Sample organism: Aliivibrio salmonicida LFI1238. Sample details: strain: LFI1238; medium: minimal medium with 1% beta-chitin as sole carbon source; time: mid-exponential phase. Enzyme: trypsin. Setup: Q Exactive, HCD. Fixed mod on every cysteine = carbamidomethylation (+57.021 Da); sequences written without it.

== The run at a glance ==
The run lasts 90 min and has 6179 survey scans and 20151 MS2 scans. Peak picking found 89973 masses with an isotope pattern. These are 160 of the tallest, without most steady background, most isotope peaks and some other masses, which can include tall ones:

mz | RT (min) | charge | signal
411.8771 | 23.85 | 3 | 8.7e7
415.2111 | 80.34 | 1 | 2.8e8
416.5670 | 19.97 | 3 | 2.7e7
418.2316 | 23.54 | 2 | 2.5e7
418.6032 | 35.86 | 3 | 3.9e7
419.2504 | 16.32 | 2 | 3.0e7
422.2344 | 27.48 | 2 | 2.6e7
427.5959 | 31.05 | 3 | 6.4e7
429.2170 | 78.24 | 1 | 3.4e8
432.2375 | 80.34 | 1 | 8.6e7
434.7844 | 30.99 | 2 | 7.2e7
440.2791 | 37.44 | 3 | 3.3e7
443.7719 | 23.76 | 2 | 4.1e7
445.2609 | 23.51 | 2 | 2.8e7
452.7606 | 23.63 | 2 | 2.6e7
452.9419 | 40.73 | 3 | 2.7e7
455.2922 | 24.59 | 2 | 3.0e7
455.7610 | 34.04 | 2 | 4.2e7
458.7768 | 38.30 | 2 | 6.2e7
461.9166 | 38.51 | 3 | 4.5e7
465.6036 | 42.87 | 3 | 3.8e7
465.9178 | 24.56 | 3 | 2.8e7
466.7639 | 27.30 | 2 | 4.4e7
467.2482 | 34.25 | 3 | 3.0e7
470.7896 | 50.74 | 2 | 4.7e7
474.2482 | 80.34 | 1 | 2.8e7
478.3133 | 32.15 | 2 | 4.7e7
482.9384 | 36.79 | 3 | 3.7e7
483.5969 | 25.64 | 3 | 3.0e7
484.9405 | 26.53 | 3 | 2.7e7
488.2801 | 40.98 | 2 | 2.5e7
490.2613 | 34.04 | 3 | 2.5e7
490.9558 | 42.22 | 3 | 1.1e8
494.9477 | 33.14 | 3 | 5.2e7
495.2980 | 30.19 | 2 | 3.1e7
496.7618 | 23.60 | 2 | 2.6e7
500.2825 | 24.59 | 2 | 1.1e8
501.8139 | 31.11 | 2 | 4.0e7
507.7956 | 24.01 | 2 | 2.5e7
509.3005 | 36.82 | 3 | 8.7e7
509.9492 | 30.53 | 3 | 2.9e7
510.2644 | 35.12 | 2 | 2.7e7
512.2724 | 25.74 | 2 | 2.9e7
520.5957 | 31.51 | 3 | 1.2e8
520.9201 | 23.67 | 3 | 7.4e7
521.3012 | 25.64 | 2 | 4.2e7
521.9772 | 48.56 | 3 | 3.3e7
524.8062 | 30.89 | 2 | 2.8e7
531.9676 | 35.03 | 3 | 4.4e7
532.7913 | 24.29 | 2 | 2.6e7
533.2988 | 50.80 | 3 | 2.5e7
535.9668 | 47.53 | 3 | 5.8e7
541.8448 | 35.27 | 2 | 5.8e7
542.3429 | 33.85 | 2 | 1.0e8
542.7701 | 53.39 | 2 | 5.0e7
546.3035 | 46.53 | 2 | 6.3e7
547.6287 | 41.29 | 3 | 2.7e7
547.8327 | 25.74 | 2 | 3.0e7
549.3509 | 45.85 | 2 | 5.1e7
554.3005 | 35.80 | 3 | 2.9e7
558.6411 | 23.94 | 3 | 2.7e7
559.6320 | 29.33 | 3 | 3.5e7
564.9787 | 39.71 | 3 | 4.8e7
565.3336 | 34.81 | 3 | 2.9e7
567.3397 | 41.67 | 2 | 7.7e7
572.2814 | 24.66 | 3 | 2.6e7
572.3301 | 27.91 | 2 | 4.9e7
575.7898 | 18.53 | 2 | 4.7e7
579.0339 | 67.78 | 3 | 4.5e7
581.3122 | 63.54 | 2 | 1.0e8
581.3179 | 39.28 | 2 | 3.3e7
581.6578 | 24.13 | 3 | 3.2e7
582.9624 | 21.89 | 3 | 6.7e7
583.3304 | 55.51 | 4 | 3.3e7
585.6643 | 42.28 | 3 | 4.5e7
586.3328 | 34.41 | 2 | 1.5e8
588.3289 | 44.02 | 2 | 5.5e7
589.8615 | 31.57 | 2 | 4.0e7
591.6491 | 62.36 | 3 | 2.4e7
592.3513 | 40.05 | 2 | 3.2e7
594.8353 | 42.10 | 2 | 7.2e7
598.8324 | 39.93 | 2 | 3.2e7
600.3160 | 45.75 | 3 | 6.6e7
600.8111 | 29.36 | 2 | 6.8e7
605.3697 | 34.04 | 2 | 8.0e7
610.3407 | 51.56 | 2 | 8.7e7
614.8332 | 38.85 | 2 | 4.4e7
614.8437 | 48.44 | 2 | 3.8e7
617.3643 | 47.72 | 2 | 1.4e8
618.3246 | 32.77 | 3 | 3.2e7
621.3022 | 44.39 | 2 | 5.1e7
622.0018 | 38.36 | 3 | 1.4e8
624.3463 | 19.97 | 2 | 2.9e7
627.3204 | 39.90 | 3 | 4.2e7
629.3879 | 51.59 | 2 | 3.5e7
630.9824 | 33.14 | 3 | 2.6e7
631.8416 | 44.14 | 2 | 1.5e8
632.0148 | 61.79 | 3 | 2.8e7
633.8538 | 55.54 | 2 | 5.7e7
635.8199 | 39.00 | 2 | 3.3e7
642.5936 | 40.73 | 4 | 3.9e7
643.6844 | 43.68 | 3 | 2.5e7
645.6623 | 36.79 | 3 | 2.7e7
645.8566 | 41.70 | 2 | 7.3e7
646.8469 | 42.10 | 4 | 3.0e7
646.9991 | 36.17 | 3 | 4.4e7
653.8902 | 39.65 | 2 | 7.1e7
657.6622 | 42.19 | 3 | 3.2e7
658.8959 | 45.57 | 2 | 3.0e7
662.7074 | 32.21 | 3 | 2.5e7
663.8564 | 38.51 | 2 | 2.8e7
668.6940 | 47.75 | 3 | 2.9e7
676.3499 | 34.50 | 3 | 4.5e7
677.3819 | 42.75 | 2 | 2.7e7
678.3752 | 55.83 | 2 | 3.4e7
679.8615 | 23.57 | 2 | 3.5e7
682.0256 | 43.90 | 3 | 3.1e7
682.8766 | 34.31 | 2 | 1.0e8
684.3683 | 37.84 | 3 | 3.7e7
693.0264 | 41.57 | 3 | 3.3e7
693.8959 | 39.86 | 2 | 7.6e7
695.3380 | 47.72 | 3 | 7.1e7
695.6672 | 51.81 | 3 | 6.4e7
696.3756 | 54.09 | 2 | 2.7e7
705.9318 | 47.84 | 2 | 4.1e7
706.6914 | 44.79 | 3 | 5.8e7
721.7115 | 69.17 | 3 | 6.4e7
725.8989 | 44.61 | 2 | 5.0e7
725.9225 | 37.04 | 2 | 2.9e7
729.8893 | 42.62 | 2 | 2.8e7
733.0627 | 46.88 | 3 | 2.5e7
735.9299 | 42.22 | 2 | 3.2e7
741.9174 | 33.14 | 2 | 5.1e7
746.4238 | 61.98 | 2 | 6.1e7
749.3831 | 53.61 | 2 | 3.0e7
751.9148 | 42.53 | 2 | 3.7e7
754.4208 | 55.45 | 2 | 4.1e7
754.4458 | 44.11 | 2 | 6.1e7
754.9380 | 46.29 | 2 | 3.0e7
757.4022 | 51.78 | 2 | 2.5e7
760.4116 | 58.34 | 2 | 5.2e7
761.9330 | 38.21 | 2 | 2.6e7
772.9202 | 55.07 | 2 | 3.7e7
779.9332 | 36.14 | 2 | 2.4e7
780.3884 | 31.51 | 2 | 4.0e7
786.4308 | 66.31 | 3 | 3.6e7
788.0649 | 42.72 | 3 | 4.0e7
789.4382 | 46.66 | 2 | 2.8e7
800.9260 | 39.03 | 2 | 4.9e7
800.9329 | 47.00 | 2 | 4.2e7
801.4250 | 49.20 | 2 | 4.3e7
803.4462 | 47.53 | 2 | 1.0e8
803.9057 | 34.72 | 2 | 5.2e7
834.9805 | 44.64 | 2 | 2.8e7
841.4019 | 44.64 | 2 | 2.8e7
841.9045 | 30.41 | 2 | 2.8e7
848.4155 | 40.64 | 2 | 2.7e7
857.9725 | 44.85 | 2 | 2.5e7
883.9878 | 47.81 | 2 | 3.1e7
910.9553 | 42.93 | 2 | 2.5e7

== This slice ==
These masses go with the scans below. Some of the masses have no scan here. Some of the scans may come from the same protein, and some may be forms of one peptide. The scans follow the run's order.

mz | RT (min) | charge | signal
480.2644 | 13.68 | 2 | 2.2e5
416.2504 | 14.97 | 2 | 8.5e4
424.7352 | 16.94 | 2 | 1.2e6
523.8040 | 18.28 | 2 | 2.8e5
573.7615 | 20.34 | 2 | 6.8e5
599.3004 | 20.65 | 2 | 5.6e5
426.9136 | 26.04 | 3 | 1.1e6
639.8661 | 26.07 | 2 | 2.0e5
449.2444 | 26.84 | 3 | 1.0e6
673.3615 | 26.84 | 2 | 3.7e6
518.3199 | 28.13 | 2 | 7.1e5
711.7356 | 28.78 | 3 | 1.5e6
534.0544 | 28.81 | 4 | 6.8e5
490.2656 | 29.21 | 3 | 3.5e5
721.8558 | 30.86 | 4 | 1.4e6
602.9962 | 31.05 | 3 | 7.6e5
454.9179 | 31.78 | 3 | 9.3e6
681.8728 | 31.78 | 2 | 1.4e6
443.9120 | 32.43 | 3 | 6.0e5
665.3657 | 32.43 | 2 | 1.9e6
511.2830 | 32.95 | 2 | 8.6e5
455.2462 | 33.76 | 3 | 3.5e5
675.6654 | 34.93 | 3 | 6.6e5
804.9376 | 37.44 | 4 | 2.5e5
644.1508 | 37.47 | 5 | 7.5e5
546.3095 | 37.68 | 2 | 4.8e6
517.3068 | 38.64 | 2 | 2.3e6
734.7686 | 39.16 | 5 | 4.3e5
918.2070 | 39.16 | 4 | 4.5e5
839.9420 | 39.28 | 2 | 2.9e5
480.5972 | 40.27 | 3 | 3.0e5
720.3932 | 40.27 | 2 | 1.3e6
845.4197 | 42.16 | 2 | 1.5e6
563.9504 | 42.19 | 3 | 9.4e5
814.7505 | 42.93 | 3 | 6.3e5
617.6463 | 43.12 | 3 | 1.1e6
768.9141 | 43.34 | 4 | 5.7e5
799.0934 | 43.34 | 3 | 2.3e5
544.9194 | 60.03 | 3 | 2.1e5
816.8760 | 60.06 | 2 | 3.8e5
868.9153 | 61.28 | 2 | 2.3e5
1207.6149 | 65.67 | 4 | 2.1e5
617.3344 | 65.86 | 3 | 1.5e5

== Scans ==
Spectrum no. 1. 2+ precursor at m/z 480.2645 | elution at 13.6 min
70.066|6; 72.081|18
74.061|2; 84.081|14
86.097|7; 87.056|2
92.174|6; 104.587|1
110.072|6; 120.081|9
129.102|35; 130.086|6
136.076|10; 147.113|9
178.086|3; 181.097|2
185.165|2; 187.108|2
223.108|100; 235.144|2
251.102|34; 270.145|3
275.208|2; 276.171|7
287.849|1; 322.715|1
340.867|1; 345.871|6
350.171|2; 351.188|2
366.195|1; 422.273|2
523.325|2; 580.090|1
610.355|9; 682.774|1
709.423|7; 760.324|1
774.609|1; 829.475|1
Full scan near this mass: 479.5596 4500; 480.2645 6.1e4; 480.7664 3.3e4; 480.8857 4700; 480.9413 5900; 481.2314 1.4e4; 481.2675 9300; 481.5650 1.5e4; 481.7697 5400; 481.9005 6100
Assigned peaks:
223.108 a2
129.102 y1-H2O
251.102 b2
72.081 imm V
84.081 imm K-NH3
136.076 imm Y
610.355 y5
147.113 y1
120.081 imm F
276.171 internal-FK
709.423 y6
130.086 y1-NH3
422.273 y3
350.171 b3
275.208 y2
74.061 imm T
523.325 y4
187.108 internal-VS
Interpretation: SYVSTFKK
Estimated confidence: 0.99
Protein: Type IV pilus, mannose-sensitive hemagglutinin A (mshA, B6EM81)

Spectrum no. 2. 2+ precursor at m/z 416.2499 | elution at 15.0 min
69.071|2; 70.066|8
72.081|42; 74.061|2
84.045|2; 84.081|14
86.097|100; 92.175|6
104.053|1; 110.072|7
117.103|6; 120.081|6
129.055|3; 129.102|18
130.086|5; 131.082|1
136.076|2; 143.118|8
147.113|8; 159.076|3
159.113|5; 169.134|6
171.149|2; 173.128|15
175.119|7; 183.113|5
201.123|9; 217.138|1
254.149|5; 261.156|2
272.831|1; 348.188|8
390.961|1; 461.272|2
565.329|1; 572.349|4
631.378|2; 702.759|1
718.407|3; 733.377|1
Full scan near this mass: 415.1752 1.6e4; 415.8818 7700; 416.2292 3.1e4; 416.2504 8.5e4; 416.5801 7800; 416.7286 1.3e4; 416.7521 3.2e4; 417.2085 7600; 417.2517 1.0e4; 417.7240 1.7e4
Assigned peaks:
86.097 imm L/I
72.081 imm V
129.102 y1-H2O
173.128 a2
84.081 imm K-NH3
201.123 b2
348.188 y3
147.113 y1
183.113 b2-H2O
130.086 y1-NH3
254.149 b3-H2O
718.407 y7
159.076 internal-SA
461.272 y4
261.156 y2
631.378 y6
131.082 internal-SA-CO
Interpretation: ISAVISNK
Estimated confidence: 0.99
Protein: Phosphoribosylglycinamide formyltransferase (purN, B6EJU4)

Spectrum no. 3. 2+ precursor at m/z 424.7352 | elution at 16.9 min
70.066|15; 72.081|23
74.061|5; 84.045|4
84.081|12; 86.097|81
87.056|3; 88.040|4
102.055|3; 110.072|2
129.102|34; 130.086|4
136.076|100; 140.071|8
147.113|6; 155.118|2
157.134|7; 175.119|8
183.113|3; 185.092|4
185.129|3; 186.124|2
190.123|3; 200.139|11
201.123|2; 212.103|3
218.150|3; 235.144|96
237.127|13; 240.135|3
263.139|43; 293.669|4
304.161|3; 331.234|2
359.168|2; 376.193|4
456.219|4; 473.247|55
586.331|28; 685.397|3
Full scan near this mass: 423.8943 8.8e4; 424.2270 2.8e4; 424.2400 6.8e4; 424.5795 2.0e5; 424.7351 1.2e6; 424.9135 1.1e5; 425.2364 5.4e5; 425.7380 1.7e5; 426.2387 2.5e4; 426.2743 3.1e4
Assigned peaks:
136.076 imm Y
235.144 a2
86.097 imm L/I
473.247 y4
263.139 b2
586.331 y5
72.081 imm V
70.066 imm P
237.127 y4^2
175.119 y1
456.219 y4-NH3
376.193 y3
293.669 y5^2
685.397 y6
87.056 imm N
212.103 internal-PN
359.168 y3-NH3
Interpretation: YVLPNSR
Estimated confidence: 0.99
Protein: ATP-dependent Clp protease proteolytic subunit (clpP, B6EHK3)

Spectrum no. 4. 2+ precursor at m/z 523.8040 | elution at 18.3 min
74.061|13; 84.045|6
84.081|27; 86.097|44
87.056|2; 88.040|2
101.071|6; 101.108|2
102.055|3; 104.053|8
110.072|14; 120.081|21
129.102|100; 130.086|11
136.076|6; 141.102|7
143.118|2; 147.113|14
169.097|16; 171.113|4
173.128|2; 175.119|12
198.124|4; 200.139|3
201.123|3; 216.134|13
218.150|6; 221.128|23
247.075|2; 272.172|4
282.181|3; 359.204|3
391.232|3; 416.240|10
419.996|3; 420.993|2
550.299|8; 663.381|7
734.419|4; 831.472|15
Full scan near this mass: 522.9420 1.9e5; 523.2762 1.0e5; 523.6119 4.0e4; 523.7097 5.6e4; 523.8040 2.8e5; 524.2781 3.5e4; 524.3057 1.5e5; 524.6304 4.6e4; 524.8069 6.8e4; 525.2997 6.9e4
Assigned peaks:
86.097 imm L/I
84.081 imm K-NH3
120.081 imm F
831.472 y7
216.134 b2
175.119 y1
416.240 y7^2
550.299 y4
663.381 y5
198.124 b2-H2O
734.419 y6
359.204 y6-NH3^2
282.181 internal-PAI
101.108 imm K
88.040 imm D
Interpretation: SKPAIFIDR
Estimated confidence: 0.99
Protein: D,D-heptose 1,7-bisphosphate phosphatase (gmhB, B6EHZ1)

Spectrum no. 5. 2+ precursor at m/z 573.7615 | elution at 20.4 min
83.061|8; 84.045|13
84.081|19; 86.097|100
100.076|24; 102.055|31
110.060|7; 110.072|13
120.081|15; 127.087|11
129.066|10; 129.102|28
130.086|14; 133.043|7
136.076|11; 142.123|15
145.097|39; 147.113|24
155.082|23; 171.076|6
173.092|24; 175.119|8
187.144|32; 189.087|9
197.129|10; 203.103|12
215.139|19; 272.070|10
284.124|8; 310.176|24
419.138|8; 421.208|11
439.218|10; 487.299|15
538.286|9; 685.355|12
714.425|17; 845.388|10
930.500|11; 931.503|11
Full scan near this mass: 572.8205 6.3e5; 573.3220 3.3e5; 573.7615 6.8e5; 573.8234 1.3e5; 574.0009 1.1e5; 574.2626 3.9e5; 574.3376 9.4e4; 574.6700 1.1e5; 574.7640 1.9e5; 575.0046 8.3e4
Assigned peaks:
145.097 a2
102.055 imm E
129.102 y1-H2O
310.176 y2
147.113 y1
173.092 b2
155.082 b2-H2O
84.081 imm K-NH3
120.081 imm F
130.086 y1-NH3
84.045 imm E-H2O
685.355 y5
421.208 y3-H2O
136.076 imm Y
439.218 y3
845.388 y6
538.286 y4
284.124 b3-H2O
133.043 imm C(cam)
Interpretation: ATECFVEYK
Estimated confidence: 0.99
Protein: Type IV pilus, mannose-sensitive hemagglutinin A (mshA, B6EM81)

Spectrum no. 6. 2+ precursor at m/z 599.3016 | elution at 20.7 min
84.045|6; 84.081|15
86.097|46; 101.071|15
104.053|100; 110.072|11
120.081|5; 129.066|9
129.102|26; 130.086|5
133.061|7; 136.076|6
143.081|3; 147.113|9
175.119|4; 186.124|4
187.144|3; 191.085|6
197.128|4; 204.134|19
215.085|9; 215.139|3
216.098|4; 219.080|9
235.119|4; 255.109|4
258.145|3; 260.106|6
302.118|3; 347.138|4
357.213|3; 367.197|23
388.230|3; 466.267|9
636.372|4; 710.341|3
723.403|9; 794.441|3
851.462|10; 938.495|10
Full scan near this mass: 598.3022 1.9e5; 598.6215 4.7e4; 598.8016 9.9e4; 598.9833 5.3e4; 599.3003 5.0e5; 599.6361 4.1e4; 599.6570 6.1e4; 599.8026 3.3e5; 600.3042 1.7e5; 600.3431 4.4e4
Assigned peaks:
104.053 imm M
86.097 imm L/I
129.102 y1-H2O
367.197 y3
204.134 y2
101.071 a2
84.081 imm K-NH3
851.462 y9
938.495 y10
466.267 y4
219.080 internal-MS
147.113 y1
723.403 y7
129.066 b2
191.085 internal-MS-CO
136.076 imm Y
260.106 b3
130.086 y1-NH3
186.124 y2-H2O
636.372 y6
216.098 internal-SGA
347.138 b4
258.145 internal-SGI
357.213 internal-SGIV
794.441 y8
Interpretation: GAMSGASGIVYGK
Estimated confidence: 0.99
Protein: Type IV pilus, mannose-sensitive hemagglutinin A (mshA, B6EM81)

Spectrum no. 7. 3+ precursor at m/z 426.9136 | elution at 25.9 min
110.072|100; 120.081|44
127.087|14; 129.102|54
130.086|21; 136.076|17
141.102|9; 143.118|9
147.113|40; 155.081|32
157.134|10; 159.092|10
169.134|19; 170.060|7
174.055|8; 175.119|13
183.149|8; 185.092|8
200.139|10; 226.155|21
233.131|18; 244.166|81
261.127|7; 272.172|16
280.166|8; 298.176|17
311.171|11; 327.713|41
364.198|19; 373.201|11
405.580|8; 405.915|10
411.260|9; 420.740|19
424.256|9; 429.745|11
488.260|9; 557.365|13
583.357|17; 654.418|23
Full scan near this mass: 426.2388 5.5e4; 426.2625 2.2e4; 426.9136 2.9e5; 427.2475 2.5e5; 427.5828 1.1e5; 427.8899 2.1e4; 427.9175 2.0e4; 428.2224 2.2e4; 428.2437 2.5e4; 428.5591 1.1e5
Assigned peaks:
110.072 imm H
244.166 y2
129.102 y1-H2O
327.713 y6^2
147.113 y1
654.418 y6
130.086 y1-NH3
226.155 y2-H2O
233.131 a2
298.176 internal-PSL
557.365 y5
311.171 b3-CH4SO
405.915 prec-CH4SO^3 13C
424.256 b4-CH4SO
411.260 internal-PSLL
185.092 internal-PS
405.580 prec-CH4SO^3
280.166 internal-PSL-H2O
261.127 b2
Interpretation: M[Oxidation]LNIHPSLLPK
Estimated confidence: 0.99
Protein: Phosphoribosylglycinamide formyltransferase (purN, B6EJU4)

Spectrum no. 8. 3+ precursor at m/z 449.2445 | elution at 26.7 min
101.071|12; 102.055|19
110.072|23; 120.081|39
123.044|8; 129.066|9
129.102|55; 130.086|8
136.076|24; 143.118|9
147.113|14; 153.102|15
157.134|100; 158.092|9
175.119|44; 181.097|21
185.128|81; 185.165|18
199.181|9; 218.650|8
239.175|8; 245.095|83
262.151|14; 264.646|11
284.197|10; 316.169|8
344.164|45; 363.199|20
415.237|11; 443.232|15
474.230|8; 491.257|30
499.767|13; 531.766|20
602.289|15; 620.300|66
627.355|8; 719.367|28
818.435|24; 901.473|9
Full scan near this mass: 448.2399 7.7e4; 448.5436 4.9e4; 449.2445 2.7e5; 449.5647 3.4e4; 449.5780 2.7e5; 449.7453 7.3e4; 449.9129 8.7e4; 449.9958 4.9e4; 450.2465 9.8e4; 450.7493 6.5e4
Assigned peaks:
157.134 a2
245.095 internal-PM[Oxidation]
185.128 b2
620.300 y5
344.164 internal-VPM[Oxidation]
175.119 y1
491.257 y4
719.367 y6
818.435 y7
363.199 y3
531.766 y9^2
102.055 imm E
443.232 internal-VPM[Oxidation]V
602.289 y5-H2O
262.151 y2
499.767 y9-CH4SO^2
101.071 imm Q
284.197 b3
158.092 y1-NH3
901.473 y8-CH4SO
474.230 y4-NH3
627.355 b6
Interpretation: ALVPM[Oxidation]VVEQTSR
Estimated confidence: 0.99
Protein: ATP-dependent Clp protease proteolytic subunit (clpP, B6EHK3)

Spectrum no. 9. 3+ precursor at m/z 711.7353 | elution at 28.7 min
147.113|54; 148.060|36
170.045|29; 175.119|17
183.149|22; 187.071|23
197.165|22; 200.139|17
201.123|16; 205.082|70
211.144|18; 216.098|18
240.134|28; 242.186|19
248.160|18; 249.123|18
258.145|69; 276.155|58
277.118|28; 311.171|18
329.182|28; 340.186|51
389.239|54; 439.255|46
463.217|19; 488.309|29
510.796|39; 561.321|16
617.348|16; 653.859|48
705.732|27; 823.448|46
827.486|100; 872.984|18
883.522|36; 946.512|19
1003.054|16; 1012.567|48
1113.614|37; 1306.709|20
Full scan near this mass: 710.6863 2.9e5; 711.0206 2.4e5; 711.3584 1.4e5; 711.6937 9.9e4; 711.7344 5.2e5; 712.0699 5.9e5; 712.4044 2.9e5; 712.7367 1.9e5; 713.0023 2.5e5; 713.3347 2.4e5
Assigned peaks:
827.486 y7
258.145 y2-H2O
276.155 y2
147.113 y1
389.239 y3
340.186 internal-PLE
653.859 b12^2
1012.567 y9
823.448 b15^2
439.255 internal-PLEV
510.796 b9^2
1113.614 y10
883.522 b8
488.309 y4
329.182 internal-LNT
705.732 prec-H2O^3
183.149 internal-PL-CO
1306.709 b12
242.186 b2
946.512 y17^2
872.984 b16^2
216.098 internal-NT
311.171 internal-LNT-H2O
211.144 internal-PL
1003.054 y18^2
617.348 y5
561.321 b10^2
Interpretation: KLNTLLAEHTGQPLEVIEK
Estimated confidence: 0.99
Protein: ATP-dependent Clp protease proteolytic subunit (clpP, B6EHK3)

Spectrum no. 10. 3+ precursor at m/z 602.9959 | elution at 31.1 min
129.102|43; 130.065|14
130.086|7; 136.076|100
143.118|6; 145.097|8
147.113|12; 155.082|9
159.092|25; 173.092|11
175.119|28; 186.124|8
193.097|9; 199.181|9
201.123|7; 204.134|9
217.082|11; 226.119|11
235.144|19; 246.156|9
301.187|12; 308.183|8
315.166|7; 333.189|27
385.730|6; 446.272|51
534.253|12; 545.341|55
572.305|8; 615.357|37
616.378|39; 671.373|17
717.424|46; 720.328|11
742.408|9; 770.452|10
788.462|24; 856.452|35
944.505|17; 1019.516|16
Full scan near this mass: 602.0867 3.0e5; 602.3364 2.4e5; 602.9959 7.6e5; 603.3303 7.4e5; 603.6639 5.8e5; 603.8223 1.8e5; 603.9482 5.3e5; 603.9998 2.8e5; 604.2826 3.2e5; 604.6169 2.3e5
Assigned peaks:
136.076 imm Y
545.341 y5
446.272 y4
717.424 y7
616.378 y6
856.452 b10
175.119 y1
333.189 y3
788.462 y8
671.373 b7
1019.516 b11
173.092 internal-AT
770.452 y8-H2O
246.156 y2
155.082 internal-AT-H2O
742.408 b8
145.097 internal-AT-CO
572.305 b6
201.123 internal-LS
385.730 y8-H2O^2
Interpretation: KASVEGVAGGYATAVLSAR
Estimated confidence: 0.99
Protein: Type IV pilus, prepilin-like protein (MSHB) (mshB, B6EM79)

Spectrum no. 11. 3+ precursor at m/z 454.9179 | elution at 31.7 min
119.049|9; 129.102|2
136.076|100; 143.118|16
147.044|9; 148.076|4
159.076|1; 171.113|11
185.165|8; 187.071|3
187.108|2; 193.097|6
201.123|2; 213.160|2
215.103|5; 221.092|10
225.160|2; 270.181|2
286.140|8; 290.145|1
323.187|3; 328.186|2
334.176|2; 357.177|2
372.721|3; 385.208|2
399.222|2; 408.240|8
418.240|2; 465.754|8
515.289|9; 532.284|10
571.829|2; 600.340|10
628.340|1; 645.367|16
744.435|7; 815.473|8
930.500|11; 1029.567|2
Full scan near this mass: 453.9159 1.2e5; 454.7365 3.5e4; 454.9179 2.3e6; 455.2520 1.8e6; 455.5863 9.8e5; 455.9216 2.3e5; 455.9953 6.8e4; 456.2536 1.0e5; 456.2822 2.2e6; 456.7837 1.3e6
Assigned peaks:
136.076 imm Y
645.367 y5
143.118 internal-GL-CO
930.500 y8
171.113 internal-GL
221.092 b2
600.340 y11^2
532.284 y4
515.289 y9^2
465.754 y8^2
185.165 internal-LV-CO
408.240 y7^2
286.140 internal-VDA
815.473 y7
744.435 y6
193.097 a2
215.103 internal-VD
323.187 y5^2
372.721 y6^2
187.071 internal-DA
385.208 internal-GLVD
213.160 internal-LV
418.240 y3
270.181 internal-GLV
1029.567 y9
571.829 y10^2
187.108 internal-VD-CO
334.176 b3
399.222 internal-LVDA
328.186 internal-LVD
159.076 internal-DA-CO
628.340 y5-NH3
290.145 y2
Interpretation: YGLVDAVLNKRD
Estimated confidence: 0.99
Protein: ATP-dependent Clp protease proteolytic subunit (clpP, B6EHK3)

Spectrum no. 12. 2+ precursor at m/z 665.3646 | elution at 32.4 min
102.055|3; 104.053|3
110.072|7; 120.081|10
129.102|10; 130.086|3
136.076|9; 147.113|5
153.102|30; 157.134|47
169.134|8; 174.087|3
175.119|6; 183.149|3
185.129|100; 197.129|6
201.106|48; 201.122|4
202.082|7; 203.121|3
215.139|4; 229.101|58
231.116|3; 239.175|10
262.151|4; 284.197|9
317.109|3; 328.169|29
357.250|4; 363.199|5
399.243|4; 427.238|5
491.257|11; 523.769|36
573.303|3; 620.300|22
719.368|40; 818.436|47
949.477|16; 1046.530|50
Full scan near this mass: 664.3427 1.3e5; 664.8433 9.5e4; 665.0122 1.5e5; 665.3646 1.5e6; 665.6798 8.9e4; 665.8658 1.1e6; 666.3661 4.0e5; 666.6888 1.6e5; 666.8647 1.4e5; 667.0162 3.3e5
Compared with scan 8, this peptide measures about 16.00 Da lighter. The peaks in common include that scan's b3, y1, y2, y3, y4, y5, y6 and y7. Shifted by that mass, divided by the ion's charge: that scan's y9^2 to 523.769.
Assigned peaks:
185.129 b2
229.101 internal-PM
1046.530 y9
201.106 internal-PM-CO
157.134 a2
818.436 y7
719.368 y6
523.769 y9^2
328.169 internal-VPM
620.300 y5
949.477 y8
491.257 y4
284.197 b3
169.134 internal-VP-CO
175.119 y1
197.129 internal-VP
427.238 internal-VPMV
363.199 y3
262.151 y2
104.053 imm M
573.303 y10^2
102.055 imm E
203.121 internal-MV-CO
231.116 internal-MV
Interpretation: ALVPMVVEQTSR
Estimated confidence: 0.99
Protein: ATP-dependent Clp protease proteolytic subunit (clpP, B6EHK3)

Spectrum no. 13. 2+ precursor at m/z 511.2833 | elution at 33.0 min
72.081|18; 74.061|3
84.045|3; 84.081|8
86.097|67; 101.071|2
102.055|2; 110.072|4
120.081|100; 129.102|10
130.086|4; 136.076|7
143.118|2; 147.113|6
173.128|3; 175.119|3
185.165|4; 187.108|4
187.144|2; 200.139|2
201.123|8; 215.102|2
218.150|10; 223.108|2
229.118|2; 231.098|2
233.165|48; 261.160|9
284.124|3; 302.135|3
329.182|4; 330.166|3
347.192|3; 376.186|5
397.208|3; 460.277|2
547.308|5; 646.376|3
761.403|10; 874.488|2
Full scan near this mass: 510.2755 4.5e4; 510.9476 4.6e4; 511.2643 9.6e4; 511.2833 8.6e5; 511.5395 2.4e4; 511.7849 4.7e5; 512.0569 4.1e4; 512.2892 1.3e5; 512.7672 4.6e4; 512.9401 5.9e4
Assigned peaks:
120.081 imm F
86.097 imm L/I
233.165 a2
72.081 imm V
129.102 y1-H2O
761.403 y7
218.150 y2
261.160 b2
201.123 y2-NH3
84.081 imm K-NH3
147.113 y1
547.308 y5
376.186 b3
329.182 y3-H2O
130.086 y1-NH3
187.108 internal-VS
330.166 y3-NH3
646.376 y6
302.135 internal-DVS
347.192 y3
284.124 internal-DVS-H2O
84.045 imm E-H2O
102.055 imm E
200.139 y2-H2O
215.102 internal-DV
460.277 y4
229.118 internal-LD
874.488 y8
Interpretation: FLDVSLEAK
Estimated confidence: 0.99
Protein: Type IV pilus, prepilin-like protein (MSHB) (mshB, B6EM79)

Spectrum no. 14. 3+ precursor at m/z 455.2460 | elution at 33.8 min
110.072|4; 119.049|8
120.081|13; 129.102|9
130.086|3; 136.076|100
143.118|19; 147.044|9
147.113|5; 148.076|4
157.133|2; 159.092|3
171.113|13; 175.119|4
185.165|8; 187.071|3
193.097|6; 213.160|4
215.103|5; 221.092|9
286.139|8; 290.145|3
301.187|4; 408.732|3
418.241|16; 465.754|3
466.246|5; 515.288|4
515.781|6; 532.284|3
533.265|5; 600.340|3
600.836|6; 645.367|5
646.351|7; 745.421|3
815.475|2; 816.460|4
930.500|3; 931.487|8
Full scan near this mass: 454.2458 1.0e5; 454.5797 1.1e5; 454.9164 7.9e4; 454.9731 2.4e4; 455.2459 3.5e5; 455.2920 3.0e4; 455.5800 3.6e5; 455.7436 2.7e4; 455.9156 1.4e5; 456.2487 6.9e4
Relative to scan 11, this peptide measures about 0.98 Da heavier. Recurring here: scan 11's b2, y2 and y3. Moved by the same mass, divided by the ion's charge: scan 11's y4 to 533.265, y5 to 646.351, y6 to 745.421, y7 to 816.460, y7^2 to 408.732.
Assigned peaks:
136.076 imm Y
143.118 internal-GL-CO
418.241 y3
171.113 internal-GL
221.092 b2
286.139 internal-VDA
185.165 internal-LV-CO
931.487 y8
646.351 y5
515.781 y9^2
193.097 a2
600.836 y11^2
466.246 y8^2
215.103 internal-VD
533.265 y4
816.460 y7
213.160 internal-LV
745.421 y6
408.732 y7^2
187.071 internal-DA
290.145 y2
Interpretation: YGLVDAVLN[Deamidated]KRD
Estimated confidence: 0.98
Protein: ATP-dependent Clp protease proteolytic subunit (clpP, B6EHK3)

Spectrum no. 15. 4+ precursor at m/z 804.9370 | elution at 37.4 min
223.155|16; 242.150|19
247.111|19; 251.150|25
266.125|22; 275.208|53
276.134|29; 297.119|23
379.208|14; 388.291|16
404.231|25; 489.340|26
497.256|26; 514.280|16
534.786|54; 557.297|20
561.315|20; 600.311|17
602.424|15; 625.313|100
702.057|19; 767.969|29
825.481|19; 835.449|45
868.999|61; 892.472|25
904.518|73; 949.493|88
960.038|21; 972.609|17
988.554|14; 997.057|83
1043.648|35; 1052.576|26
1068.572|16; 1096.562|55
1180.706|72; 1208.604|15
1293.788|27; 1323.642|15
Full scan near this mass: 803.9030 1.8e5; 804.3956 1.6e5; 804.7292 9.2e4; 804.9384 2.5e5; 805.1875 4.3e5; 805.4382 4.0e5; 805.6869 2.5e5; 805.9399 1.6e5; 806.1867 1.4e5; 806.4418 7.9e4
Assigned peaks:
625.313 b5
949.493 b9
997.057 y18^2
904.518 y16^2
1180.706 y10
868.999 y15^2
1096.562 b10
275.208 y2
835.449 b7
1043.648 y9
767.969 y13^2
276.134 internal-FQ
1293.788 y11
497.256 b4
1052.576 y19-NH3^2
489.340 y4
892.472 b8
251.150 internal-IH
266.125 internal-HQ
960.038 y17-NH3^2
561.315 b5-CH4SO
825.481 y14^2
247.111 b2
242.150 internal-IQ
972.609 y8
600.311 internal-PLGGFQ
223.155 internal-IH-CO
388.291 y3
1068.572 a10
602.424 y5
379.208 internal-IHQ
988.554 y18-NH3^2
Interpretation: VM[Oxidation]IHQPLGGFQGQASDIQIHAQEILTIKK
Estimated confidence: 0.99
Protein: ATP-dependent Clp protease proteolytic subunit (clpP, B6EHK3)

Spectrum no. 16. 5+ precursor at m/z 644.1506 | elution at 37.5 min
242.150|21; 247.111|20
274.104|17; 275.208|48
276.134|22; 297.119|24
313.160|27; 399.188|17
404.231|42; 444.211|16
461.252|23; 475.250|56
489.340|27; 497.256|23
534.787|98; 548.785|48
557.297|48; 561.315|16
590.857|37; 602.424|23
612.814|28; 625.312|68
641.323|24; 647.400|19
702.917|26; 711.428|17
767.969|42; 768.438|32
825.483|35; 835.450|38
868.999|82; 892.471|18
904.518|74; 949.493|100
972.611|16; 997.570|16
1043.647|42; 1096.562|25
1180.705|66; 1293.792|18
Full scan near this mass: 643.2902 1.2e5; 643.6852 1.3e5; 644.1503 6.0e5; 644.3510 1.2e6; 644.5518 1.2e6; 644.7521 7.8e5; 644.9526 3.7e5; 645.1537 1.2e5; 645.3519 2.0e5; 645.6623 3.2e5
Same neutral mass as scan 15, at another charge and at about the same time. The peaks in common include scan 15's y8, y9, y10, y11, y13^2, y14^2, y15^2 and y16^2.
Assigned peaks:
949.493 b9
868.999 y15^2
904.518 y16^2
625.312 b5
1180.705 y10
475.250 b9^2
548.785 b10^2
275.208 y2
1043.647 y9
767.969 y13^2
835.450 b7
590.857 y10^2
825.483 y14^2
612.814 b11^2
313.160 b5^2
489.340 y4
702.917 y12-NH3^2
1096.562 b10
641.323 b12^2
602.424 y5
497.256 b4
276.134 internal-FQ
242.150 internal-IQ
247.111 b2
647.400 y11^2
1293.792 y11
892.471 b8
711.428 y12^2
274.104 internal-ASD
561.315 b5-CH4SO
444.211 internal-SDIQ
972.611 y8
Interpretation: VM[Oxidation]IHQPLGGFQGQASDIQIHAQEILTIKK
Estimated confidence: 0.99
Protein: ATP-dependent Clp protease proteolytic subunit (clpP, B6EHK3)

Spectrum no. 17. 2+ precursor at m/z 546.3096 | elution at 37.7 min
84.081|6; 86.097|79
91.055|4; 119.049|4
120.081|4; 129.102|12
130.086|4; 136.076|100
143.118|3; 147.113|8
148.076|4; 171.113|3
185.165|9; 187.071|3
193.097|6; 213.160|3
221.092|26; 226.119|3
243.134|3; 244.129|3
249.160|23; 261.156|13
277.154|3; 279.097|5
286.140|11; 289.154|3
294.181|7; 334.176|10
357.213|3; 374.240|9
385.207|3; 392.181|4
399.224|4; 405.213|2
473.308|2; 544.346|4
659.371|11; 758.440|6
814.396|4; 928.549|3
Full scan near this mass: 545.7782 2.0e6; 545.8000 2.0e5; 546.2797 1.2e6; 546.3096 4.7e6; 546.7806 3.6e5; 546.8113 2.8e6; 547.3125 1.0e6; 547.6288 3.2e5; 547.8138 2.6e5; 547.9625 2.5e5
Against scan 11, this peptide measures about 271.13 Da lighter. The peaks in common include that scan's b2 and b3. Shifted by that mass: scan 11's y3 to 147.113 (y1 here), y4 to 261.156 (y2 here), y5 to 374.240 (y3 here), y6 to 473.308 (y4 here), y7 to 544.346 (y5 here).
Assigned peaks:
136.076 imm Y
86.097 imm L/I
221.092 b2
261.156 y2
129.102 y1-H2O
286.140 internal-VDA
659.371 y6
334.176 b3
374.240 y3
185.165 internal-LV-CO
147.113 y1
758.440 y7
193.097 a2
84.081 imm K-NH3
130.086 y1-NH3
544.346 y5
399.224 internal-LVDA
213.160 internal-LV
171.113 internal-GL
143.118 internal-GL-CO
244.129 y2-NH3
928.549 y9
385.207 internal-GLVD
357.213 y3-NH3
187.071 internal-DA
473.308 y4
Interpretation: YGLVDAVLNK
Estimated confidence: 0.99
Protein: ATP-dependent Clp protease proteolytic subunit (clpP, B6EHK3)

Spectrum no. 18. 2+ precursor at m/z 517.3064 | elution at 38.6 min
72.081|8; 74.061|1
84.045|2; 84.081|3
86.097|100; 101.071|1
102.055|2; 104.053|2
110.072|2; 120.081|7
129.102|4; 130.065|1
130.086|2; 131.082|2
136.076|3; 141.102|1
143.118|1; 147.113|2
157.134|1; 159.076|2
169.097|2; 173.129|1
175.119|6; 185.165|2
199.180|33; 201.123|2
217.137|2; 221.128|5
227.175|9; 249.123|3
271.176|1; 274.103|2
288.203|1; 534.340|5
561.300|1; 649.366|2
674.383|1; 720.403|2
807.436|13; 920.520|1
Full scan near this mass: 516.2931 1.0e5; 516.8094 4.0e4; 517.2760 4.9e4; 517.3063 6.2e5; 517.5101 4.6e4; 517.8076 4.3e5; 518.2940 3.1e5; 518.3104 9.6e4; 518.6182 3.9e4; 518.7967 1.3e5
Assigned peaks:
86.097 imm L/I
199.180 a2
807.436 y7
227.175 b2
72.081 imm V
120.081 imm F
175.119 y1
534.340 y4
201.123 internal-LS
649.366 y5
720.403 y6
159.076 internal-SA
274.103 internal-SAD
131.082 internal-SA-CO
288.203 y2
920.520 y8
173.129 internal-LS-CO
271.176 y2-NH3
Interpretation: ILSADFVLR
Estimated confidence: 0.99
Protein: Phosphoribosylglycinamide formyltransferase (purN, B6EJU4)

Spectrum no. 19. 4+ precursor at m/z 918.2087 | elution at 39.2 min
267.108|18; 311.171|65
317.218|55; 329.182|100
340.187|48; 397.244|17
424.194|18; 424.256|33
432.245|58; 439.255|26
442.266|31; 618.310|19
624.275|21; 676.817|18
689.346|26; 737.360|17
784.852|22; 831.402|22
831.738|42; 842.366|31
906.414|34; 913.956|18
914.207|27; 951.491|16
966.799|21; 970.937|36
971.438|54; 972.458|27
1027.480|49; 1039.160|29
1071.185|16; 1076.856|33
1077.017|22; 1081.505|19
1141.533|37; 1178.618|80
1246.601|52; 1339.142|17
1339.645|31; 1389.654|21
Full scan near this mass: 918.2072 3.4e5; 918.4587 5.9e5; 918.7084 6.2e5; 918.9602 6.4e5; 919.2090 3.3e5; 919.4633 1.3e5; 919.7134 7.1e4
Assigned peaks:
329.182 b3
1178.618 b11
311.171 b3-H2O
432.245 y4
317.218 y3
971.438 y17^2 13C
1246.601 y22^2
1027.480 y18^2
340.187 internal-PLE
831.738 y22^3 13C
1141.533 y20^2
970.937 y17^2
906.414 y16^2
1076.856 y29^3
424.256 b4-H2O
442.266 b4
1339.645 y24^2 13C
842.366 y15^2
1039.160 y28^3
972.458 y26^3
914.207 prec-NH3^4 13C
439.255 internal-PLEV
689.346 y7
831.402 y22^3
784.852 y14^2
1077.017 y19^2
1389.654 y25^2
1081.505 y10
618.310 y6
676.817 y12^2
424.194 internal-HTGQ
267.108 internal-EH
913.956 prec-NH3^4
1339.142 y24^2
Interpretation: LNTLLAEHTGQPLEVIEKDTDRDNFMAADDAVK
Estimated confidence: 0.99
Protein: ATP-dependent Clp protease proteolytic subunit (clpP, B6EHK3)

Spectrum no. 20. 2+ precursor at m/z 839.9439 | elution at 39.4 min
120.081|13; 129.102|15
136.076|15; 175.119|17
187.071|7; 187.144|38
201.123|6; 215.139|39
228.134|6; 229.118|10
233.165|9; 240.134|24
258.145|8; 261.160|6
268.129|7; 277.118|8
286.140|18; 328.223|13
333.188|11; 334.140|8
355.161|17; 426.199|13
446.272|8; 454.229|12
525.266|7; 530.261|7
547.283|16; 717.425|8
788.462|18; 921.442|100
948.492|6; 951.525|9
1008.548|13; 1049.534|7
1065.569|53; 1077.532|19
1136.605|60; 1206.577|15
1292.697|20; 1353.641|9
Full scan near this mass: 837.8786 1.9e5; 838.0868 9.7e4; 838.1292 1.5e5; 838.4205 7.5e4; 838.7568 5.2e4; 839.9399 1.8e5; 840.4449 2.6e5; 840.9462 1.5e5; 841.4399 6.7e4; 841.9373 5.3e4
Against scan 10, this peptide measures about 128.09 Da lighter. Shared peaks include that scan's y1, y3, y4, y7 and y8.
Assigned peaks:
1136.605 y12
1065.569 y11
240.134 b3-H2O
1292.697 y14
788.462 y8
286.140 internal-VEG
175.119 y1
136.076 imm Y
1008.548 y10
426.199 b5-H2O
333.188 y3
229.118 internal-VE
951.525 y9
446.272 y4
258.145 b3
717.425 y7
525.266 b6-H2O
268.129 internal-VEG-H2O
187.071 internal-EG
201.123 internal-LS
228.134 internal-GVA
Interpretation: ASVEGVAGGYATAVLSAR
Estimated confidence: 0.99
Protein: Type IV pilus, prepilin-like protein (MSHB) (mshB, B6EM79)

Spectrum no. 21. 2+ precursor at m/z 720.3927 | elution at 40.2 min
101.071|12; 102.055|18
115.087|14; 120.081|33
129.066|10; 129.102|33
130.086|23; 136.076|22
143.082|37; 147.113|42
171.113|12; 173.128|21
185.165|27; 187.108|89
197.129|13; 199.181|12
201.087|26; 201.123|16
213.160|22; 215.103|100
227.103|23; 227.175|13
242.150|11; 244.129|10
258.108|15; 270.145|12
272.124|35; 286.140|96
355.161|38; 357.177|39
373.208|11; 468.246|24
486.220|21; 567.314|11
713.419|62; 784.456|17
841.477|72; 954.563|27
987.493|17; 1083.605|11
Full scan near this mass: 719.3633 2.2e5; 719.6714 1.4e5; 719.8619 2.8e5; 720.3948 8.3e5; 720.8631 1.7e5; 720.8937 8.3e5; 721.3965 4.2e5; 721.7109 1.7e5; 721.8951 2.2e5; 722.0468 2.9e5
Assigned peaks:
215.103 b2
286.140 b3
187.108 a2
841.477 y8
713.419 y6
147.113 y1
357.177 b4
355.161 internal-PEQ
143.082 internal-AA
272.124 internal-AAE
129.102 y1-H2O
954.563 y9
185.165 internal-LV-CO
201.087 internal-AE
468.246 internal-PEQL
130.086 y1-NH3
227.103 internal-PE
213.160 internal-LV
486.220 b5
102.055 imm E
784.456 y7
258.108 internal-EQ
115.087 internal-AA-CO
171.113 internal-VA
101.071 imm Q
1083.605 y10
567.314 internal-PEQLV
242.150 internal-QL
129.066 internal-GA
Interpretation: DVAAELGAPEQLVK
Estimated confidence: 0.99
Protein: NH(3)-dependent NAD(+) synthetase (nadE, B6ERM8)

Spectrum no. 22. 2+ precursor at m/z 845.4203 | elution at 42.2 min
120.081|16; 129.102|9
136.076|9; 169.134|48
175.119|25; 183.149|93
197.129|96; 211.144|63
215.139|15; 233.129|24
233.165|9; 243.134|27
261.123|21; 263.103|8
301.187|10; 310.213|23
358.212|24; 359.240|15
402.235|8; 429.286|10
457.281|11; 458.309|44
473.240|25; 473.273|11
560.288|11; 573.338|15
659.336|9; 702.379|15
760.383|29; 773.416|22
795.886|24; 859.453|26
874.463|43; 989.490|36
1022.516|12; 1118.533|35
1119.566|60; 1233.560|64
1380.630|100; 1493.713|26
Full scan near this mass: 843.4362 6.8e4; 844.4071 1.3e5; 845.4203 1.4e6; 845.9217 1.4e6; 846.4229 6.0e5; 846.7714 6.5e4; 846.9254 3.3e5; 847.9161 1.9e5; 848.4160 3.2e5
Assigned peaks:
1380.630 y12
197.129 b2
183.149 internal-PI-CO
1233.560 y11
211.144 internal-PI
169.134 a2
458.309 y4
874.463 y8
989.490 y9
1118.533 y10
1493.713 y13
175.119 y1
473.240 internal-PIFD
795.886 y14^2
358.212 internal-PIF
310.213 b3
773.416 y7
120.081 imm F
573.338 y5
359.240 y3
702.379 y6
457.281 b4
429.286 a4
263.103 internal-FD
Interpretation: VPIFDEDTAEDVALR
Estimated confidence: 0.99
Protein: Phosphoribosylglycinamide formyltransferase (purN, B6EJU4)

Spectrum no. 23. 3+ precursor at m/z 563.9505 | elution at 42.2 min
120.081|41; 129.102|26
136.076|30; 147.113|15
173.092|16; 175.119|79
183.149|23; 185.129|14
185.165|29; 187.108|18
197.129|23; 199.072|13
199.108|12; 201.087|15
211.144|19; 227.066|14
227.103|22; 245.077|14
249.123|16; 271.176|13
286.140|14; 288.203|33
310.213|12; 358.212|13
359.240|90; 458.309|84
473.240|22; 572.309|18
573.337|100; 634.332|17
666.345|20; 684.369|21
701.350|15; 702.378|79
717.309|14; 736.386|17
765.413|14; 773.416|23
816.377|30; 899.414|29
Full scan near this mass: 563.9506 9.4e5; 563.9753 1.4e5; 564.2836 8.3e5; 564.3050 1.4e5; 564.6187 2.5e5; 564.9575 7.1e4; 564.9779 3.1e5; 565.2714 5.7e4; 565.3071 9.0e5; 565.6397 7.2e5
Same neutral mass as scan 22, at another charge and at about the same time. The peaks in common include scan 22's b2, b3, y1, y3, y4, y5, y6 and y7.
Assigned peaks:
573.337 y5
359.240 y3
458.309 y4
175.119 y1
702.378 y6
120.081 imm F
288.203 y2
816.377 b7
899.414 b8-H2O
773.416 y7
197.129 b2
183.149 internal-PI-CO
473.240 internal-PIFD
684.369 y6-H2O
211.144 internal-PI
572.309 b5
173.092 internal-TA
701.350 b6
201.087 internal-AE
286.140 internal-DVA
245.077 internal-DE
185.129 internal-AL
227.066 internal-DE-H2O
717.309 internal-PIFDED
271.176 y2-NH3
358.212 internal-PIF
310.213 b3
Interpretation: VPIFDEDTAEDVALR
Estimated confidence: 0.98
Protein: Phosphoribosylglycinamide formyltransferase (purN, B6EJU4)

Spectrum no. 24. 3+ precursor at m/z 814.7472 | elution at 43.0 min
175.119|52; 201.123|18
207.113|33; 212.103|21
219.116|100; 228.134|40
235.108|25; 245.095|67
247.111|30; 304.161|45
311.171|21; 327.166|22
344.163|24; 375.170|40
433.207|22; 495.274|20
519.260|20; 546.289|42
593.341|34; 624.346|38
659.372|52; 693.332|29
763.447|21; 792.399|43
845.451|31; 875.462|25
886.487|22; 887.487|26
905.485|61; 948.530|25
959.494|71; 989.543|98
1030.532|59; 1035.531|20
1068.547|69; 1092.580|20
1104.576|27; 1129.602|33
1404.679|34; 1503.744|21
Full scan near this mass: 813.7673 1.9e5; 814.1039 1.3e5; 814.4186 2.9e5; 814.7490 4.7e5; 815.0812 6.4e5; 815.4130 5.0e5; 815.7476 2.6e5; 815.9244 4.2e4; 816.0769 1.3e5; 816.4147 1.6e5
Assigned peaks:
219.116 internal-M[Oxidation]V-CO
959.494 y7
1068.547 b9
245.095 internal-PM[Oxidation]
905.485 b8
1030.532 y8
659.372 y5
175.119 y1
304.161 y2
792.399 b7
546.289 y4
228.134 b2
1129.602 y9
845.451 y6
247.111 internal-M[Oxidation]V
693.332 b6
344.163 internal-PM[Oxidation]V
433.207 y3
Interpretation: VQAQEHVIYPM[Oxidation]VANWIIEER at M+1
Estimated confidence: 0.99
Protein: Phosphoribosylglycinamide formyltransferase (purN, B6EJU4)

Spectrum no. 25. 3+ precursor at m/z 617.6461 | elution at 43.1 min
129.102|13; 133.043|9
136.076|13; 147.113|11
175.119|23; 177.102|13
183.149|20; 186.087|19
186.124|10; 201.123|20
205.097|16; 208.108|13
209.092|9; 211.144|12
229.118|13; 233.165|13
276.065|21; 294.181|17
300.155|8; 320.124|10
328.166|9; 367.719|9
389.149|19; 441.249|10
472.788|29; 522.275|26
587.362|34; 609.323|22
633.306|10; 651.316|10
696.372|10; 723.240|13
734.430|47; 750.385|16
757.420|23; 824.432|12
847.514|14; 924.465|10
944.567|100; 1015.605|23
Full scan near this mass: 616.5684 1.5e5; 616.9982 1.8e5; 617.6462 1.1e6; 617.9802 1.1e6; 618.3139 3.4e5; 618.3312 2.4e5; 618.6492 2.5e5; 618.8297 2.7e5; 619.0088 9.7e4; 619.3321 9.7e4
Assigned peaks:
944.567 y8
734.430 y6
587.362 y5
472.788 y8^2
1015.605 y9
175.119 y1
276.065 internal-CD
183.149 internal-PL-CO
201.123 internal-DL-CO
389.149 internal-CDL
294.181 y5^2
205.097 b2
847.514 y7
177.102 a2
229.118 internal-DL
723.240 b7
211.144 internal-PL
320.124 b3
133.043 imm C(cam)
367.719 y6^2
300.155 internal-DLA
Interpretation: FGDGACDLAPLFGLNKR
Estimated confidence: 0.99
Protein: NH(3)-dependent NAD(+) synthetase (nadE, B6ERM8)

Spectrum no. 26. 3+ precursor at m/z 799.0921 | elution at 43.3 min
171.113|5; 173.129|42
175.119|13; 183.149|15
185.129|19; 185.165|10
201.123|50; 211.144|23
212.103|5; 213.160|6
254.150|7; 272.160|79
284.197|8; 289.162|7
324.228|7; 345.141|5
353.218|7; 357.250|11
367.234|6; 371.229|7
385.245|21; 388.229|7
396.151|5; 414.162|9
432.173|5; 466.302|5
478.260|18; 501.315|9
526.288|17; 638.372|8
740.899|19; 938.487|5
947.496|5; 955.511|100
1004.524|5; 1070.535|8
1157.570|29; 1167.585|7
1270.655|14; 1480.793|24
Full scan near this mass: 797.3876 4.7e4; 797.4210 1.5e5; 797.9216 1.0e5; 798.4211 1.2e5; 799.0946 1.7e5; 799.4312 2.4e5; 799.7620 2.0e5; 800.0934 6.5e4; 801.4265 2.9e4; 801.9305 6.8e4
Assigned peaks:
955.511 y8
272.160 b3
201.123 b2
173.129 a2
1157.570 y10
1480.793 y13
211.144 internal-PL
385.245 b4
740.899 y13^2
185.129 internal-IA
478.260 y8^2
526.288 internal-PLISD
183.149 internal-PL-CO
1270.655 y11
175.119 y1
357.250 a4
185.165 internal-LV-CO
501.315 y4
638.372 y5
284.197 internal-ALV
1070.535 y9
254.150 b3-H2O
388.229 y3
371.229 internal-ALVS
289.162 y2
324.228 internal-PLI
213.160 internal-LV
367.234 b4-H2O
466.302 b5-H2O
938.487 y8-NH3
345.141 internal-DAGT
1004.524 b20^2
Interpretation: SIALVSDAGTPLISDPGYHLVNR
Estimated confidence: 0.99
Protein: Ribosomal RNA small subunit methyltransferase I (rsmI, B6ELI4)

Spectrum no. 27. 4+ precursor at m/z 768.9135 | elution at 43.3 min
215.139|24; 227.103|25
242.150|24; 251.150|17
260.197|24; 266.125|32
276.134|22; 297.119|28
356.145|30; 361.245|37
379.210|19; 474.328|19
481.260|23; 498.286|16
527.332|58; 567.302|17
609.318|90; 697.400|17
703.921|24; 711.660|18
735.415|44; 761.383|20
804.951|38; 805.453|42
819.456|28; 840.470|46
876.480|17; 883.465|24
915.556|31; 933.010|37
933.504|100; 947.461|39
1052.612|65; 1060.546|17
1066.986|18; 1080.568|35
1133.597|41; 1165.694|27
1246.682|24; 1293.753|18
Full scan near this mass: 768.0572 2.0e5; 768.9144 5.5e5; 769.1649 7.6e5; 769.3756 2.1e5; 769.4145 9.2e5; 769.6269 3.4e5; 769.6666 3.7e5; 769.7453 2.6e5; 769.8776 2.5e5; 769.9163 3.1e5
Assigned peaks:
933.504 b9
609.318 b5
1052.612 y9
840.470 y15^2
805.453 y14^2 13C
804.951 y14^2
933.010 y17^2
361.245 y3
1080.568 b10
266.125 internal-HQ
915.556 y8
819.456 b7
1165.694 y10
242.150 internal-IQ
703.921 y12^2
260.197 y2
215.139 internal-LT
481.260 b4
276.134 internal-FQ
379.210 internal-IHQ
474.328 y4
1293.753 y11
251.150 internal-IH
876.480 b8
Interpretation: VMIHQPLGGFQGQASDIQIHAQEILTIK
Estimated confidence: 0.99
Protein: ATP-dependent Clp protease proteolytic subunit (clpP, B6EHK3)

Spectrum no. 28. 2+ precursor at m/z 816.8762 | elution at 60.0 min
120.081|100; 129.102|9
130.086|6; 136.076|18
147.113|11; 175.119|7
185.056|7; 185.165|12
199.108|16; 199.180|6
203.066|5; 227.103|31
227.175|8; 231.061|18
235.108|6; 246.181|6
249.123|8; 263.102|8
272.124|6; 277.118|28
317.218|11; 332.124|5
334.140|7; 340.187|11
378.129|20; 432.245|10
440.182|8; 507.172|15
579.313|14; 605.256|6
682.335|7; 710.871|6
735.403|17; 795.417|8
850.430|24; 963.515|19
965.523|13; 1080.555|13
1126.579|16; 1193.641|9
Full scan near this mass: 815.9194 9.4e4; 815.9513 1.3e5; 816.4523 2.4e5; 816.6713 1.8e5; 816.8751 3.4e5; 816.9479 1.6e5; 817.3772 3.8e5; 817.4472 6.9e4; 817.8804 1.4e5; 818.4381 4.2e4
Assigned peaks:
120.081 imm F
277.118 internal-FE
850.430 y8
378.129 b3
963.515 y9
231.061 b2
136.076 imm Y
735.403 y7
1126.579 y10
507.172 b4
579.313 y5
147.113 y1
317.218 y3
432.245 y4
129.102 y1-H2O
440.182 internal-FEY
263.102 internal-DF
249.123 internal-FE-CO
334.140 internal-FDA
130.086 y1-NH3
235.108 internal-DF-CO
246.181 y2
272.124 internal-DGV
203.066 a2
Interpretation: DDFEYIDGVFDAVK
Estimated confidence: 0.99
Protein: D,D-heptose 1,7-bisphosphate phosphatase (gmhB, B6EHZ1)

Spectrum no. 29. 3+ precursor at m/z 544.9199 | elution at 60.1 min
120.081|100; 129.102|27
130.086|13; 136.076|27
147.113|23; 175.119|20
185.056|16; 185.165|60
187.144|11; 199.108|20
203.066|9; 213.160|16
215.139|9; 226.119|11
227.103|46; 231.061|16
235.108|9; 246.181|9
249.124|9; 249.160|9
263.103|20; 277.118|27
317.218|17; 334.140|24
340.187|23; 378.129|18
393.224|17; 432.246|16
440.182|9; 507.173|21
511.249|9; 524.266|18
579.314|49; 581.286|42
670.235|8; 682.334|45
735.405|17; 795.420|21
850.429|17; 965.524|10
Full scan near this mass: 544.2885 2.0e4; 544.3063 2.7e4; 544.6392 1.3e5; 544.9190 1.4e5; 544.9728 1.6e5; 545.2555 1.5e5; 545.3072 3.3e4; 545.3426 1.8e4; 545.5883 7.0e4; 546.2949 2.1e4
The same neutral mass as scan 28, in a different charge state and at about the same time. Shared peaks include that scan's b4, y1, y2, y3, y4, y5, y7 and y8.
Assigned peaks:
120.081 imm F
579.314 y5
129.102 y1-H2O
136.076 imm Y
277.118 internal-FE
334.140 internal-FDA
147.113 y1
507.173 b4
263.103 internal-DF
378.129 b3
850.429 y8
317.218 y3
735.405 y7
432.246 y4
231.061 b2
130.086 y1-NH3
246.181 y2
249.124 internal-FE-CO
203.066 a2
235.108 internal-DF-CO
440.182 internal-FEY
670.235 b5
Interpretation: DDFEYIDGVFDAVK
Estimated confidence: 0.99
Protein: D,D-heptose 1,7-bisphosphate phosphatase (gmhB, B6EHZ1)
Probably co-isolated: VIPELNGLLTGMAFR, charge 3, m/z 544.30; its peaks: y1 175.119, b2 213.160, y3 393.224, y4 524.266, y5 581.286, y6 682.334, y7 795.420, y9 965.524

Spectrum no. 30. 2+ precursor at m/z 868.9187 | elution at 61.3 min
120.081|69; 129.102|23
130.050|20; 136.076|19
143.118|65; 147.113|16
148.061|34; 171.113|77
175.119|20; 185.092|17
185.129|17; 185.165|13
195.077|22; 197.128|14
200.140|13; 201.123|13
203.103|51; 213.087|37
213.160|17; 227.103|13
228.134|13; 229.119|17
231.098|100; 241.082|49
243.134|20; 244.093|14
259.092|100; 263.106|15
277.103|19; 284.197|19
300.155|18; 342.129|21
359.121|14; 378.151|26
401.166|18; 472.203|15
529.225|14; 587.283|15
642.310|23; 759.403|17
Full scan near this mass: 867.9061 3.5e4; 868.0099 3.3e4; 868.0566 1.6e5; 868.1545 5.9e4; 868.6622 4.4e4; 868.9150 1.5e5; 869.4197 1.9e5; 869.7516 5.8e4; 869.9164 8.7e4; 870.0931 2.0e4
Assigned peaks:
259.092 y2-H2O
231.098 internal-ET
171.113 b2
120.081 imm F
143.118 a2
203.103 internal-ET-CO
213.087 internal-ET-H2O
148.061 y1
378.151 y3
642.310 b7
130.050 y1-H2O
243.134 internal-LE
277.103 y2
284.197 b3
401.166 internal-LDGD
300.155 internal-DAL
213.160 internal-VL
185.129 internal-AL
229.119 internal-LD
244.093 internal-GDA
359.121 internal-DGDA
201.123 internal-LD-CO
185.165 internal-VL-CO
Interpretation: AVLDGDALGTFGLETEE
Estimated confidence: 0.90
Protein: Phosphoribosylglycinamide formyltransferase (purN, B6EJU4)

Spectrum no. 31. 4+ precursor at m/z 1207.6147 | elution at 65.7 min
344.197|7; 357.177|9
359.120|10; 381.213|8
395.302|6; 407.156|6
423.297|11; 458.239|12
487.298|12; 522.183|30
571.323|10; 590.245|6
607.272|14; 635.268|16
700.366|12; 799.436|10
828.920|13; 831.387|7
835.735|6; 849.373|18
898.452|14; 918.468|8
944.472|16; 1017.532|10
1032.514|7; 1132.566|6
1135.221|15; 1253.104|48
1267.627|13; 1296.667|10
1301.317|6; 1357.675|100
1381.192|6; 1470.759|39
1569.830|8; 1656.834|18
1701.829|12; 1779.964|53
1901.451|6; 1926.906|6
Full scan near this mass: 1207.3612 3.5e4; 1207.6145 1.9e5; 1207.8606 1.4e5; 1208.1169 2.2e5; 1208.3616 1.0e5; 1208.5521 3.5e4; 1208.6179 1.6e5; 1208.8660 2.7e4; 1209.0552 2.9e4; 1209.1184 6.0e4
Assigned peaks: none
Interpretation: unknown

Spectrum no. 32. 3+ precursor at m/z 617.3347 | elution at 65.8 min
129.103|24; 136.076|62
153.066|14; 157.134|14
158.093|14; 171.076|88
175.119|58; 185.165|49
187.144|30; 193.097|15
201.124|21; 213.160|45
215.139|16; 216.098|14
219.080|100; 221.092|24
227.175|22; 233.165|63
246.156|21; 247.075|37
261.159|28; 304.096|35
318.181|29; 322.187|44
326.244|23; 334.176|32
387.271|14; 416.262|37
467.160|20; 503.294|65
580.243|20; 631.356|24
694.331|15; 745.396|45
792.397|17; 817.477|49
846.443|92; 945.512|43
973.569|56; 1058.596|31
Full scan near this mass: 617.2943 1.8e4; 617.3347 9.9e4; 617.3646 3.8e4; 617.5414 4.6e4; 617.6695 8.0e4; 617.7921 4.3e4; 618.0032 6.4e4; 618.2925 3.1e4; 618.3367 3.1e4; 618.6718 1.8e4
Assigned peaks:
219.080 a2
846.443 y8
503.294 y5
136.076 imm Y
175.119 y1
185.165 internal-LV-CO
213.160 internal-LV
745.396 y7
945.512 y9
416.262 y4
247.075 b2
304.096 b3
334.176 internal-GYL
1058.596 y10
631.356 y6
221.092 internal-GY
326.244 internal-LLV
227.175 internal-LL
246.156 y2
201.124 internal-VT
467.160 b4
580.243 b5
792.397 b7
193.097 internal-GY-CO
216.098 internal-TN
158.093 y1-NH3
Interpretation: DMGYLLVLVTNQSGIAR
Estimated confidence: 0.99
Protein: D,D-heptose 1,7-bisphosphate phosphatase (gmhB, B6EHZ1)

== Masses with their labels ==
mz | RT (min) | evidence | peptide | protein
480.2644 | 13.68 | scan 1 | SYVSTFKK | mshA
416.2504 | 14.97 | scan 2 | ISAVISNK | purN
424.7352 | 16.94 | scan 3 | YVLPNSR | clpP
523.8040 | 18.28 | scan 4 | SKPAIFIDR | gmhB
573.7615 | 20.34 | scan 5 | ATECFVEYK | mshA
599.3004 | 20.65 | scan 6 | GAMSGASGIVYGK | mshA
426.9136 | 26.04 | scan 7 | M[Oxidation]LNIHPSLLPK | purN
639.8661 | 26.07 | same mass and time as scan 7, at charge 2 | M[Oxidation]LNIHPSLLPK | purN
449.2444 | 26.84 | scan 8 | ALVPM[Oxidation]VVEQTSR | clpP
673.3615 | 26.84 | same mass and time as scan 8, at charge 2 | ALVPM[Oxidation]VVEQTSR | clpP
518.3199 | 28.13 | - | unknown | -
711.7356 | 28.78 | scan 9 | KLNTLLAEHTGQPLEVIEK | clpP
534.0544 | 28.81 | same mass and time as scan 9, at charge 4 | KLNTLLAEHTGQPLEVIEK | clpP
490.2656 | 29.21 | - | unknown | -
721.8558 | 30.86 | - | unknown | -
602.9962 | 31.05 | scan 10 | KASVEGVAGGYATAVLSAR | mshB
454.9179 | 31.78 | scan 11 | YGLVDAVLNKRD | clpP
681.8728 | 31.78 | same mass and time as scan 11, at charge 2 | YGLVDAVLNKRD | clpP
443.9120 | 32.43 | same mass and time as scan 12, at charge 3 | ALVPMVVEQTSR | clpP
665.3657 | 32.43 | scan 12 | ALVPMVVEQTSR | clpP
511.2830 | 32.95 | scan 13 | FLDVSLEAK | mshB
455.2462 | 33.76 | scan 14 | YGLVDAVLN[Deamidated]KRD | clpP
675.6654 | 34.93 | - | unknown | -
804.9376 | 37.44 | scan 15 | VM[Oxidation]IHQPLGGFQGQASDIQIHAQEILTIKK | clpP
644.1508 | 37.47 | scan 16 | VM[Oxidation]IHQPLGGFQGQASDIQIHAQEILTIKK | clpP
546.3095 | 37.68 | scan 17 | YGLVDAVLNK | clpP
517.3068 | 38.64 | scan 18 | ILSADFVLR | purN
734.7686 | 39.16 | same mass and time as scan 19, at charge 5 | LNTLLAEHTGQPLEVIEKDTDRDNFMAADDAVK | clpP
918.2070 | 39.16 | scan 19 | LNTLLAEHTGQPLEVIEKDTDRDNFMAADDAVK | clpP
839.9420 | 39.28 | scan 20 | ASVEGVAGGYATAVLSAR | mshB
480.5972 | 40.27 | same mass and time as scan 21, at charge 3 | DVAAELGAPEQLVK | nadE
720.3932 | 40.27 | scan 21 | DVAAELGAPEQLVK | nadE
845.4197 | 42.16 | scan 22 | VPIFDEDTAEDVALR | purN
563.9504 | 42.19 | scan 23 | VPIFDEDTAEDVALR | purN
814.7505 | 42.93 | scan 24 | VQAQEHVIYPM[Oxidation]VANWIIEER at M+1 | purN
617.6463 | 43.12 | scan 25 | FGDGACDLAPLFGLNKR | nadE
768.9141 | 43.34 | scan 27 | VMIHQPLGGFQGQASDIQIHAQEILTIK | clpP
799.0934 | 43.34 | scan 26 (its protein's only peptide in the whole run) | SIALVSDAGTPLISDPGYHLVNR | rsmI (rests on one peptide)
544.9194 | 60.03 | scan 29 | DDFEYIDGVFDAVK | gmhB
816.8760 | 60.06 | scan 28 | DDFEYIDGVFDAVK | gmhB
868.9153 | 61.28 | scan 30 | AVLDGDALGTFGLETEE | purN
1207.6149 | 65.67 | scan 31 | unknown | -
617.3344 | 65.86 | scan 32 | DMGYLLVLVTNQSGIAR | gmhB

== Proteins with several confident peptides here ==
- Scans 1, 5 and 6: 3 peptides of Type IV pilus, mannose-sensitive hemagglutinin A (mshA, B6EM81). These scans cover residues 47-59, 113-120 and 131-139 of its 156 residues.
- Scans 2, 7, 18, 22, 23, 24 and 30: 6 peptides of Phosphoribosylglycinamide formyltransferase (purN, B6EJU4). These scans cover residues 32-39, 93-101, 106-116, 156-190 and 198-214 of its 214 residues.
- Scans 3, 8, 9, 11, 12, 14, 15, 16, 17, 19 and 27: 8 peptides of ATP-dependent Clp protease proteolytic subunit (clpP, B6EHK3). These scans cover residues 15-26 and 126-207 of its 207 residues.
- Scans 4, 28, 29 and 32: 3 peptides of D,D-heptose 1,7-bisphosphate phosphatase (gmhB, B6EHZ1). These scans cover residues 2-10, 25-38 and 42-58 of its 183 residues.
- Scans 10, 13 and 20: 3 peptides of Type IV pilus, prepilin-like protein (MSHB) (mshB, B6EM79). These scans cover residues 32-59 of its 189 residues.
- Scans 21 and 25: 2 peptides of NH(3)-dependent NAD(+) synthetase (nadE, B6ERM8). These scans cover residues 180-196 and 200-213 of its 276 residues.